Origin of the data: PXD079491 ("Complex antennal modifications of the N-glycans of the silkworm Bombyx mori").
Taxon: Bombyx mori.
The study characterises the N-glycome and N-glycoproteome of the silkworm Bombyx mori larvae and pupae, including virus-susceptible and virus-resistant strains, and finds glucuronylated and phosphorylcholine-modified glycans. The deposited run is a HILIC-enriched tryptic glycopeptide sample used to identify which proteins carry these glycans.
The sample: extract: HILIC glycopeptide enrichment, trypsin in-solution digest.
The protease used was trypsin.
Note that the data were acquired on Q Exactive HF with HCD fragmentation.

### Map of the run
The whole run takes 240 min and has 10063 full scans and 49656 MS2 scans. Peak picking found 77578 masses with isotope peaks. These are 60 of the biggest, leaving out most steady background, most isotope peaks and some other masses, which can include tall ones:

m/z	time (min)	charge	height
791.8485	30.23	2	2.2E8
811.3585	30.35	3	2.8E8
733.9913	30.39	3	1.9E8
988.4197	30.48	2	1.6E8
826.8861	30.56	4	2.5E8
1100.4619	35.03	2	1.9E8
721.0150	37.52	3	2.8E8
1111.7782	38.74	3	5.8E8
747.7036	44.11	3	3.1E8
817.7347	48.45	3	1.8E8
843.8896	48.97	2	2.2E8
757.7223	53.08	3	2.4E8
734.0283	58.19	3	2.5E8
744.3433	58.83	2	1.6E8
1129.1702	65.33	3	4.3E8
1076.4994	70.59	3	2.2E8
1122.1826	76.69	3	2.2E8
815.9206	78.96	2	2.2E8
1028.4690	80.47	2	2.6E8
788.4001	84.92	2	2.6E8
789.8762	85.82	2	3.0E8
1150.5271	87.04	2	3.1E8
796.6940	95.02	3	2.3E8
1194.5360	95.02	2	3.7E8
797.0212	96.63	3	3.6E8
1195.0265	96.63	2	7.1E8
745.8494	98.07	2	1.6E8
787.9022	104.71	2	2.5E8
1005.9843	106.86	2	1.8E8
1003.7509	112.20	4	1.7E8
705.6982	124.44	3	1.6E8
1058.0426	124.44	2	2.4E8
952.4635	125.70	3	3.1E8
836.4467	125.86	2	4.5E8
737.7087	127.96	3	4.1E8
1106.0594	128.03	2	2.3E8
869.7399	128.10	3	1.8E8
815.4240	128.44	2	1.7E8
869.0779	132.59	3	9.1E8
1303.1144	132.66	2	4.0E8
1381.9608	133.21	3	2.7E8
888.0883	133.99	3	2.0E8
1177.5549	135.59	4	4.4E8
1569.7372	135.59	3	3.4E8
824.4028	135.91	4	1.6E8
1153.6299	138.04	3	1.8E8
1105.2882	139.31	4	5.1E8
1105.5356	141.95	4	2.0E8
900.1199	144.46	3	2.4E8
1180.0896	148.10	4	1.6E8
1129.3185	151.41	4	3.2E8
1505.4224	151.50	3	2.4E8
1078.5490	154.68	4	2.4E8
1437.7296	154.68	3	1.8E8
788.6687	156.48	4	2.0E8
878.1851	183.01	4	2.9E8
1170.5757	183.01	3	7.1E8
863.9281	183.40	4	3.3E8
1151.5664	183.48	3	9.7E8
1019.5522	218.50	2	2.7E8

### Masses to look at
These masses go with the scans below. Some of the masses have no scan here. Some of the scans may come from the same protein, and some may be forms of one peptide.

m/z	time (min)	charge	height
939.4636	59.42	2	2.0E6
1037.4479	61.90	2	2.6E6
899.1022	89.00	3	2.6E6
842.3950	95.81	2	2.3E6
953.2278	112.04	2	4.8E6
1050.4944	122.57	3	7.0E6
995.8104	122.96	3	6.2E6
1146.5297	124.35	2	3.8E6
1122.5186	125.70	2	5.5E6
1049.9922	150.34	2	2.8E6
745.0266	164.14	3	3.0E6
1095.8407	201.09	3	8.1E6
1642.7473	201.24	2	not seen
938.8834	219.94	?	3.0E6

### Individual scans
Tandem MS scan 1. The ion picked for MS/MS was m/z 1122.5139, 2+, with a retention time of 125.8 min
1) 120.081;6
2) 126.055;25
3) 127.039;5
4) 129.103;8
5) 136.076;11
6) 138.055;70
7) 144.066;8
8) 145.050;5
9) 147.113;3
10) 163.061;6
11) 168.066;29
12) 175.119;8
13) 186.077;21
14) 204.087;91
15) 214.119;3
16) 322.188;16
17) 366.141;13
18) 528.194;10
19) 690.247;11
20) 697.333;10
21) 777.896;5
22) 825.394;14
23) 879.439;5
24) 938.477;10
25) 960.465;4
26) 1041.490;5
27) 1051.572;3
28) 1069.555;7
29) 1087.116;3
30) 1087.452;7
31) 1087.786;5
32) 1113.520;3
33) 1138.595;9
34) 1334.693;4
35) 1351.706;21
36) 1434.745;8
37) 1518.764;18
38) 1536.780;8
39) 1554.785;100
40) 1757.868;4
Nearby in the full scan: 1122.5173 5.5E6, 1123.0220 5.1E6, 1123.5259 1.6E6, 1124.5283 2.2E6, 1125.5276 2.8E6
Hits:
1. N[Glycan:HexNAc2Hex3]VSIIGAPYDFR (prob. 0.90)
Assigned peaks:
120.081: F immonium
136.076: Y immonium
138.055: ox HexNAc fragment
144.066: ox HexNAc fragment
168.066: ox HexNAc-2H2O
175.119: y1
186.077: ox HexNAc-H2O
204.087: ox HexNAc
214.119: b2
322.188: y2
366.141: ox HexHexNAc
528.194: ox Hex2HexNAc
697.333: y5
777.896: Y1^2+
825.394: y7
879.439: Y2^2+
938.477: y8
960.465: Y3^2+
1041.490: Y4^2+
1138.595: y10
1351.706: Y0
1554.785: Y1
1757.868: Y2

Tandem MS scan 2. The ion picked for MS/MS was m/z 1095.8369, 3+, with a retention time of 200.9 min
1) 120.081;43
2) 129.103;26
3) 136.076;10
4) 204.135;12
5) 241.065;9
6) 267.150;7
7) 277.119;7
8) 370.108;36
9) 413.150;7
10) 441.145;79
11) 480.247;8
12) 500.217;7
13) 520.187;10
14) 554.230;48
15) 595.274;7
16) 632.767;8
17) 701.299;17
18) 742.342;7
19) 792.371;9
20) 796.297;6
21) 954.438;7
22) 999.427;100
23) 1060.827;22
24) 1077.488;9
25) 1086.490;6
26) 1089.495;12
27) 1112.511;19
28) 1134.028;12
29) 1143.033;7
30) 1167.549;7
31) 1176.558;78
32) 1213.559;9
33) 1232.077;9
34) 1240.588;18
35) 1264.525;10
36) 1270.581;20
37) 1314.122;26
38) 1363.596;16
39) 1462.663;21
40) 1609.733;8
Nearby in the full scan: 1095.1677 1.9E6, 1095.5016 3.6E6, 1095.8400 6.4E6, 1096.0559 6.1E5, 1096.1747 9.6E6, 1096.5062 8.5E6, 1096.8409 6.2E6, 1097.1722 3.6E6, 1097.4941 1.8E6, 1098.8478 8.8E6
Hits:
1. SHSYFGLNENDVVFFEQGTLPC[Carbamidomethyl]FDFEGK isolated at M+2 (prob. 0.90)
Assigned peaks:
120.081: F immonium
129.103: y1-18
136.076: Y immonium
204.135: y2
277.119: int(FE)
480.247: y4
500.217: y8^2+
520.187: int(PC[Carbamidomethyl]FD)
595.274: y5
632.767: b11^2+
742.342: y6
792.371: b7
796.297: int(PC[Carbamidomethyl]FDFE)
999.427: y8
1077.488: b19-18^2+
1086.490: b19^2+
1089.495: precursor-17^3+
1112.511: y9
1134.028: b20-18^2+
1143.033: b20^2+
1213.559: y10
1264.525: b11
1270.581: y11
1363.596: b12
1462.663: b13
1609.733: b14

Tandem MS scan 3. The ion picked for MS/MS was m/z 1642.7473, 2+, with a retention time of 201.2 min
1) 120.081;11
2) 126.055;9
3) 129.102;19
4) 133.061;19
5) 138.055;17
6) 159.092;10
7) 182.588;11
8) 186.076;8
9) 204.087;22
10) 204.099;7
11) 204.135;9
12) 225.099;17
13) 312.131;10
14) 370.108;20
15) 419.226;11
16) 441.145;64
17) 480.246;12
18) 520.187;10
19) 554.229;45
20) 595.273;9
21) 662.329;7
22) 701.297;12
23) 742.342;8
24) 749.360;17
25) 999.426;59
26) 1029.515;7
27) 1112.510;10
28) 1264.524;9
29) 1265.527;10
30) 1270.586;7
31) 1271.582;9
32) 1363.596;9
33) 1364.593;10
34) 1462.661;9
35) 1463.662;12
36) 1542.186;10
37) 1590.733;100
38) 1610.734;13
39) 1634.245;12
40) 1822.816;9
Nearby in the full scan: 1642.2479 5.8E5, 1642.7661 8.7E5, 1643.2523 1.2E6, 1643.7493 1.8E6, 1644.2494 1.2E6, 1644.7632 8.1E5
Hits:
1. SHSYFGLNENDVVFFEQGTLPC[Carbamidomethyl]FDFEGK isolated at M+1 (prob. 0.45)
2. SHSYFGLNENDVVFFEQ[Deamidated]GTLPC[Carbamidomethyl]FDFEGK (prob. 0.30)
3. SHSYFGLNEN[Deamidated]DVVFFEQGTLPC[Carbamidomethyl]FDFEGK (prob. 0.05)
Assigned peaks, taking the likeliest candidate:
120.081: F immonium
129.102: y1-18
204.135: y2
225.099: b2
312.131: b3
480.246: y4
520.187: int(PC[Carbamidomethyl]FD)
595.273: y5
742.342: y6
999.426: y8
1112.510: y9
1264.524: b11
1265.527: b11 M+1
1270.586: y11
1271.582: b22^2+
1363.596: b12
1364.593: b12 M+1
1462.661: b13
1463.662: b13 M+1

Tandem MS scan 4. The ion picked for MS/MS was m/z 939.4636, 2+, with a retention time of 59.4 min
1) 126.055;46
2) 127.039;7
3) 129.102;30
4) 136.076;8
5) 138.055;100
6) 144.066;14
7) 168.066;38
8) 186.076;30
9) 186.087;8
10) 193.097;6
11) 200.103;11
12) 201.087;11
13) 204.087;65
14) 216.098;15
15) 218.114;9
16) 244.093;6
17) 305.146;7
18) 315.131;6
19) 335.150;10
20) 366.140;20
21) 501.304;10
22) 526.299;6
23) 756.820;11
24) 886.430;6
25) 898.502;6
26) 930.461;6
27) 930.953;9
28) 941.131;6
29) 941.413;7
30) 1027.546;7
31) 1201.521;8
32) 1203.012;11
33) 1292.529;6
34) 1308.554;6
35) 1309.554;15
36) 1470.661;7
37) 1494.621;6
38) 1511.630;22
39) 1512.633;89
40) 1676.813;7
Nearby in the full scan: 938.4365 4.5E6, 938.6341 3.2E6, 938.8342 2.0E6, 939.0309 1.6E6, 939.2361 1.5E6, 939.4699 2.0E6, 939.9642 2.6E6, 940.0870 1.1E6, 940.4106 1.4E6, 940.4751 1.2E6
Hits:
1. SNKPVGTTIETTTNESQA (prob. 0.90)
Assigned peaks:
200.103: y2-18
201.087: y2-17
218.114: y2
305.146: y3
526.299: b5
886.430: b17-17^2+
898.502: b9
930.461: precursor-18^2+
930.953: precursor-17^2+
1027.546: b10

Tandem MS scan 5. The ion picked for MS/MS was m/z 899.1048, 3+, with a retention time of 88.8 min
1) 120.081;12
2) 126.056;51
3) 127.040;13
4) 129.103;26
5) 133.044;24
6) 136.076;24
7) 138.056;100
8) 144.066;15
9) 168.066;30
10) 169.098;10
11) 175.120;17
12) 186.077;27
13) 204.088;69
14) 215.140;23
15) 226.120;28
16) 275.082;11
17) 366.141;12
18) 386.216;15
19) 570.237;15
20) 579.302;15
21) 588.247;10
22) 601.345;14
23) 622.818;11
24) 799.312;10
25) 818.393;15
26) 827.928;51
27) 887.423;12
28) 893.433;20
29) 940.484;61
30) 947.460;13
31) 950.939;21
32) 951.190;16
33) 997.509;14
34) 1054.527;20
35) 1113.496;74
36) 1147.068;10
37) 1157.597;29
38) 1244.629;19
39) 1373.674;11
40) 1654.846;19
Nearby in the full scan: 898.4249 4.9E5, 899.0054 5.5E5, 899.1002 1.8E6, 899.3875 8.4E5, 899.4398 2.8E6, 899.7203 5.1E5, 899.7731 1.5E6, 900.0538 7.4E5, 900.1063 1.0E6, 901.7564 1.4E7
Hits:
1. EIC[Carbamidomethyl]NANNPQPALESPLSSGDSKPNR (prob. 0.99)
Assigned peaks:
133.044: C(cam) immonium
169.098: int(PA)
175.120: y1
215.140: a2
226.120: int(PQ)
275.082: int(C[Carbamidomethyl]N)
386.216: y3
570.237: b5-18
579.302: y11^2+
588.247: b5
601.345: y5
622.818: y12^2+
799.312: b7-17
818.393: y23^3+
827.928: y16^2+
893.433: precursor-17^3+
940.484: y18^2+
947.460: y9
997.509: y19^2+
1054.527: y20^2+
1147.068: y22^2+
1157.597: y11
1244.629: y12
1373.674: y13
1654.846: y16

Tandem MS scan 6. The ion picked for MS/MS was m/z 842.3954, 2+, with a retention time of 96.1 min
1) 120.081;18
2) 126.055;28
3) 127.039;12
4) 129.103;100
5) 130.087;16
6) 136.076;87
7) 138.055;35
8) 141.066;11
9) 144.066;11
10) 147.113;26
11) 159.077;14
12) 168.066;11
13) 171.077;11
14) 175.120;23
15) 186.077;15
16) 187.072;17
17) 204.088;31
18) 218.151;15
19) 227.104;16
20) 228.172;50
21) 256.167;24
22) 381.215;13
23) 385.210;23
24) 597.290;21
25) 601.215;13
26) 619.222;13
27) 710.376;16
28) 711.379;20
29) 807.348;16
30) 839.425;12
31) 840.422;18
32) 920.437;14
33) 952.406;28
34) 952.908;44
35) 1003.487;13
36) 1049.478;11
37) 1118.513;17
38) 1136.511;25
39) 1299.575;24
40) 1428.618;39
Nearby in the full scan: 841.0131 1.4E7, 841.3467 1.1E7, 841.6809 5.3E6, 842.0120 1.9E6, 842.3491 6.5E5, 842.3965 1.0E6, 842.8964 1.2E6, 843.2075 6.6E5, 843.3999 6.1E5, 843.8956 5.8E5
Hits:
1. [Carbamidomethyl]-VVEYSELTDEASER (prob. 0.50)
Assigned peaks:
129.103: a1
136.076: Y immonium
141.066: int(AS-18)
159.077: int(AS)
175.120: y1
228.172: a2
256.167: b2
385.210: b3
807.348: y7
920.437: y8
1049.478: y9
1136.511: y10
1299.575: y11
1428.618: y12

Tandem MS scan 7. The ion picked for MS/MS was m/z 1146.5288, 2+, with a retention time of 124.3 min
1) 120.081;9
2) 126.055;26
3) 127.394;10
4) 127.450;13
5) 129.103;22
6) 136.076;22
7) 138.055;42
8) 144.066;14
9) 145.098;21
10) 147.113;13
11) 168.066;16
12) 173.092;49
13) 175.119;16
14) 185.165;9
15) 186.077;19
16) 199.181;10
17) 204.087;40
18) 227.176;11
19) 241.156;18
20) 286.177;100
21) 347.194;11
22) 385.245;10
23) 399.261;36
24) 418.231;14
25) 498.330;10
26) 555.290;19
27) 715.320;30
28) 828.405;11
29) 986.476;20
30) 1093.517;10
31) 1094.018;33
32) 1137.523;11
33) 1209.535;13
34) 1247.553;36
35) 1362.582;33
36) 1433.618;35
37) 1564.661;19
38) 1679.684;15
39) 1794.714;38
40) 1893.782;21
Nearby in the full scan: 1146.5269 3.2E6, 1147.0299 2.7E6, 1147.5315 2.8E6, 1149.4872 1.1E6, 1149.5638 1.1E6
Hits:
1. TAILVDDMADTC[Carbamidomethyl]GTIC[Carbamidomethyl]HAAEK (prob. 0.99)
Assigned peaks:
129.103: y1-18
145.098: a2
147.113: y1
173.092: b2
199.181: int(IL-28)
227.176: int(IL)
286.177: b3
347.194: y3
399.261: b4
418.231: y4
498.330: b5
555.290: y5
715.320: y6
828.405: y7
986.476: y9
1137.523: precursor-18^2+
1247.553: y11
1362.582: y12
1433.618: y13
1564.661: y14
1679.684: y15
1794.714: y16
1893.782: y17

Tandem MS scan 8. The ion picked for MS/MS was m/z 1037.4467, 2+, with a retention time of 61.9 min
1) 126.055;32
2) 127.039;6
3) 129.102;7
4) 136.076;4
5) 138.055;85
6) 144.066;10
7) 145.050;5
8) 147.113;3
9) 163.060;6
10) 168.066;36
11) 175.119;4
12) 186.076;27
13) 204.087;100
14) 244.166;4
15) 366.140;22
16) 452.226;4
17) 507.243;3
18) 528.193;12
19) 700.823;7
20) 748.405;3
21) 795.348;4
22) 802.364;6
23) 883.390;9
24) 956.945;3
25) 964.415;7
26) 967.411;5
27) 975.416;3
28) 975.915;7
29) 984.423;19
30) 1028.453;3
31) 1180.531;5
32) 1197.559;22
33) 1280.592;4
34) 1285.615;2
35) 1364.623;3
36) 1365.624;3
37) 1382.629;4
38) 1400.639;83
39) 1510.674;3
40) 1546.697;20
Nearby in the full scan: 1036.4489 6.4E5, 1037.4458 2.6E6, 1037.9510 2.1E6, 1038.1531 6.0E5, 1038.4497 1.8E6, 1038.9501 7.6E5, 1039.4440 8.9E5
Hits:
1. DGYN[Glycan:HexNAc2Hex2Fuc1]GTC[Carbamidomethyl]VLAK (prob. 0.90)
Assigned peaks:
129.102: y1-18
136.076: Y immonium
138.055: ox HexNAc fragment
144.066: ox HexNAc fragment
147.113: y1
168.066: ox HexNAc-2H2O
186.076: ox HexNAc-H2O
204.087: ox HexNAc
366.140: ox HexHexNAc
528.193: ox Hex2HexNAc
700.823: Y1^2+
748.405: y7
802.364: Y2^2+
883.390: Y3^2+
964.415: Y4^2+
1197.559: Y0
1400.639: Y1
1546.697: Y1+Fuc

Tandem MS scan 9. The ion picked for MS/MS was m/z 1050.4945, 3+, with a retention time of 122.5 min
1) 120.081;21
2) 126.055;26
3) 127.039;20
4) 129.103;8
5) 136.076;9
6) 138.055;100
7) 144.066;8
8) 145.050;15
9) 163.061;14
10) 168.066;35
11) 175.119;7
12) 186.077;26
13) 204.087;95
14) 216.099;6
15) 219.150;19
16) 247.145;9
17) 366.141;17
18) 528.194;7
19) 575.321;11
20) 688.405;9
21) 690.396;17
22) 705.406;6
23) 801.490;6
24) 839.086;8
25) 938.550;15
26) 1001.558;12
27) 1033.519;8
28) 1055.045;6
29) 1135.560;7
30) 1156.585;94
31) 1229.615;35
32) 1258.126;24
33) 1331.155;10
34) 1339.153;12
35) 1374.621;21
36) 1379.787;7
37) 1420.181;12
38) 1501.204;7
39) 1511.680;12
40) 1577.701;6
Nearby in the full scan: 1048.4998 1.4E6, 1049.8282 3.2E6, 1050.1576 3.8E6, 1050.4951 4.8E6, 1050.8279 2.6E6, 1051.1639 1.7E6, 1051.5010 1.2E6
Hits:
1. FVSQIIIHPEYN[Glycan:HexNAc2Hex3Fuc1]ASTFSR isolated at M+2 (prob. 0.90)
Assigned peaks:
120.081: F immonium
136.076: Y immonium
138.055: ox HexNAc fragment
144.066: ox HexNAc fragment
168.066: ox HexNAc-2H2O
175.119: y1
186.077: ox HexNAc-H2O
204.087: ox HexNAc
216.099: int(SQ)
219.150: a2
247.145: b2
366.141: ox HexHexNAc
528.194: ox Hex2HexNAc
575.321: b5
688.405: b6
801.490: b7
839.086: Y2^3+
938.550: b8
1055.045: Y0^2+
1156.585: Y1^2+
1229.615: Y1+Fuc^2+
1258.126: Y2^2+
1331.155: Y2+Fuc^2+
1339.153: Y3^2+
1420.181: Y4^2+
1501.204: Y5^2+

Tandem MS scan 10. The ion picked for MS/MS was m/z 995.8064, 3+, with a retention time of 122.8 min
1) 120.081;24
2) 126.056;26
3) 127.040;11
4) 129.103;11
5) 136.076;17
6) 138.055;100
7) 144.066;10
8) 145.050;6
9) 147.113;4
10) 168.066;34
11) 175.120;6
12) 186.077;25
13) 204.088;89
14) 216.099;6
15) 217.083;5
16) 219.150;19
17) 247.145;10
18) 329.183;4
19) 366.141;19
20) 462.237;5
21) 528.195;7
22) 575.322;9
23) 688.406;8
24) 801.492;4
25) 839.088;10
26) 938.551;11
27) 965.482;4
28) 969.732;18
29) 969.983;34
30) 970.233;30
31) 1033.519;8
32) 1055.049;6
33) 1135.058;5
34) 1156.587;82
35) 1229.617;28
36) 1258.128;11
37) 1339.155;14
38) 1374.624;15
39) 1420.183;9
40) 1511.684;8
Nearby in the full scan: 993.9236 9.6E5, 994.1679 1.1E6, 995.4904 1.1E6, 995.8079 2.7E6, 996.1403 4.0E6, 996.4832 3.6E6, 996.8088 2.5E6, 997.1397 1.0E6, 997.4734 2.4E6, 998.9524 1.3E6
Hits:
1. FVSQIIIHPEYN[Glycan:HexNAc2Hex2Fuc1]ASTFSR (prob. 0.90)
Assigned peaks:
120.081: F immonium
136.076: Y immonium
138.055: ox HexNAc fragment
144.066: ox HexNAc fragment
168.066: ox HexNAc-2H2O
175.120: y1
186.077: ox HexNAc-H2O
204.088: ox HexNAc
216.099: int(SQ)
219.150: a2
247.145: b2
329.183: int(SQI)
366.141: ox HexHexNAc
462.237: b4
528.195: ox Hex2HexNAc
575.322: b5
688.406: b6
801.492: b7
839.088: Y2^3+
938.551: b8
1055.049: Y0^2+
1156.587: Y1^2+
1229.617: Y1+Fuc^2+
1258.128: Y2^2+
1339.155: Y3^2+
1420.183: Y4^2+

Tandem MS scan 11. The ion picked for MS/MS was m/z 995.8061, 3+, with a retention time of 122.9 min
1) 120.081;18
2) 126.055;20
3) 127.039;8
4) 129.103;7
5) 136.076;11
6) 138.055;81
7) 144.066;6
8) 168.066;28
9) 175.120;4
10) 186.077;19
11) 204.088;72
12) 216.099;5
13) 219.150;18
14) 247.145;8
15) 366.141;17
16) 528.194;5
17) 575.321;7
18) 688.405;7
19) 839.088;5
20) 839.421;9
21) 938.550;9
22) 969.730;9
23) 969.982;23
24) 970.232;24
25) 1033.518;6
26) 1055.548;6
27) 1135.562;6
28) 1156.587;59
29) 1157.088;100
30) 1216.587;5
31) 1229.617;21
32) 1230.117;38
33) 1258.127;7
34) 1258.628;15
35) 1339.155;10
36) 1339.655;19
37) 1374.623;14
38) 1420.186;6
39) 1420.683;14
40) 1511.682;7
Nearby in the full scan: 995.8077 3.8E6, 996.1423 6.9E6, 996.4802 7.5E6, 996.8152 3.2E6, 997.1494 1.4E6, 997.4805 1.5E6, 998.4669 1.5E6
Hits:
1. FVSQIIIHPEYN[Glycan:HexNAc2Hex2Fuc1]ASTFSR (prob. 0.90)
Assigned peaks:
120.081: F immonium
136.076: Y immonium
138.055: ox HexNAc fragment
144.066: ox HexNAc fragment
168.066: ox HexNAc-2H2O
175.120: y1
186.077: ox HexNAc-H2O
204.088: ox HexNAc
216.099: int(SQ)
219.150: a2
247.145: b2
366.141: ox HexHexNAc
528.194: ox Hex2HexNAc
575.321: b5
688.405: b6
839.088: Y2^3+
839.421: Y2^3+ M+1
938.550: b8
1156.587: Y1^2+
1157.088: Y1^2+ M+1
1229.617: Y1+Fuc^2+
1230.117: Y1+Fuc^2+ M+1
1258.127: Y2^2+
1258.628: Y2^2+ M+1
1339.155: Y3^2+
1339.655: Y3^2+ M+1
1420.186: Y4^2+
1420.683: Y4^2+ M+1

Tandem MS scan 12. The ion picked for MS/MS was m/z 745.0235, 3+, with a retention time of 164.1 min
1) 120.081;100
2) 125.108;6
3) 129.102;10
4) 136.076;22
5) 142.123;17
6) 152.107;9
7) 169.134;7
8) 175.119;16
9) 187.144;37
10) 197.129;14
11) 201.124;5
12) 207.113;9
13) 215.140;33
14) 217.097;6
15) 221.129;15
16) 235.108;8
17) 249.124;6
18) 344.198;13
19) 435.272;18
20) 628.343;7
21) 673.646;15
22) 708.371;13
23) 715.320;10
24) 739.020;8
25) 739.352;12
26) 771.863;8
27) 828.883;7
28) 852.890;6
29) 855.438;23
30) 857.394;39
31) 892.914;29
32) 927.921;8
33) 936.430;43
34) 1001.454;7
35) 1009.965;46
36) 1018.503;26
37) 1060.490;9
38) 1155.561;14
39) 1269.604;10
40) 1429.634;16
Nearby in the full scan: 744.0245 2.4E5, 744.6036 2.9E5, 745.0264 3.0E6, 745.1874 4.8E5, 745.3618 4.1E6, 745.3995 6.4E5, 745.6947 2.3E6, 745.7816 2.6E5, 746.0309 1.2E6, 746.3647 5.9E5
Hits:
1. LTFSAGNIC[Carbamidomethyl]NHYFSADFLR (prob. 0.99)
Assigned peaks:
120.081: F immonium
136.076: Y immonium
175.119: y1
187.144: a2
197.129: b2-18
207.113: int(FS-28)
215.140: b2
217.097: int(FS-18)
221.129: int(TF-28)
235.108: int(FS)
249.124: int(TF)
344.198: b3-18
435.272: y3
673.646: y17^3+
708.371: y6
715.320: y11^2+
739.020: precursor-18^3+
739.352: precursor-17^3+
771.863: y12^2+
828.883: y13^2+
855.438: y7
857.394: y14^2+
892.914: y15^2+
927.921: y16-17^2+
936.430: y16^2+
1009.965: y17^2+
1018.503: y8
1060.490: y18^2+
1155.561: y9
1269.604: y10
1429.634: y11

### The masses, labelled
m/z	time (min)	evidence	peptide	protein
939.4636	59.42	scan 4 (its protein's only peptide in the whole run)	SNKPVGTTIETTTNESQA	BYB (rests on one peptide)
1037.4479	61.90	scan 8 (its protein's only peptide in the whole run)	DGYN[Glycan:HexNAc2Hex2Fuc1]GTC[Carbamidomethyl]VLAK	Serine protease snake-like (A0A8R2R027) (rests on one peptide)
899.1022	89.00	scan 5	EIC[Carbamidomethyl]NANNPQPALESPLSSGDSKPNR	Peptidase S1 domain-containing protein (A0A8R2DN59)
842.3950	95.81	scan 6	[Carbamidomethyl]-VVEYSELTDEASER (uncertain)	UDP-N-acetylglucosamine diphosphorylase (A0A089PRC4), if the peptide is right
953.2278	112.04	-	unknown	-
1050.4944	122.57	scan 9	FVSQIIIHPEYN[Glycan:HexNAc2Hex3Fuc1]ASTFSR isolated at M+2	Peptidase S1 domain-containing protein (A0A8R2DN59)
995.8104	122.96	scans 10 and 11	FVSQIIIHPEYN[Glycan:HexNAc2Hex2Fuc1]ASTFSR	Peptidase S1 domain-containing protein (A0A8R2DN59)
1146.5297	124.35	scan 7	TAILVDDMADTC[Carbamidomethyl]GTIC[Carbamidomethyl]HAAEK	Ribose-phosphate pyrophosphokinase 2 (Q2F5M9)
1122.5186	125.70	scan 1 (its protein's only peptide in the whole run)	N[Glycan:HexNAc2Hex3]VSIIGAPYDFR	Group XV phospholipase A2 (A0A8R2AI49) (rests on one peptide)
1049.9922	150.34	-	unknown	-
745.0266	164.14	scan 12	LTFSAGNIC[Carbamidomethyl]NHYFSADFLR	UDP-N-acetylglucosamine diphosphorylase (A0A089PRC4)
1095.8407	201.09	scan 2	SHSYFGLNENDVVFFEQGTLPC[Carbamidomethyl]FDFEGK isolated at M+2	UDP-N-acetylglucosamine diphosphorylase (A0A089PRC4)
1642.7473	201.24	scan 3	SHSYFGLNENDVVFFEQGTLPC[Carbamidomethyl]FDFEGK isolated at M+1 (only a guess)	UDP-N-acetylglucosamine diphosphorylase (A0A089PRC4), if the peptide is right
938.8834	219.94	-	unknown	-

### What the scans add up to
- Scans 2 and 12: 2 peptides of UDP-N-acetylglucosamine diphosphorylase (101746744, A0A089PRC4). These scans cover residues 178-205 and 319-337 of its 486 residues. Scans 3 and 6 may belong here too.
- Scans 5, 9, 10 and 11: 2 peptides of Peptidase S1 domain-containing protein (A0A8R2DN59). These scans cover residues 132-156 and 432-449 of its 605 residues.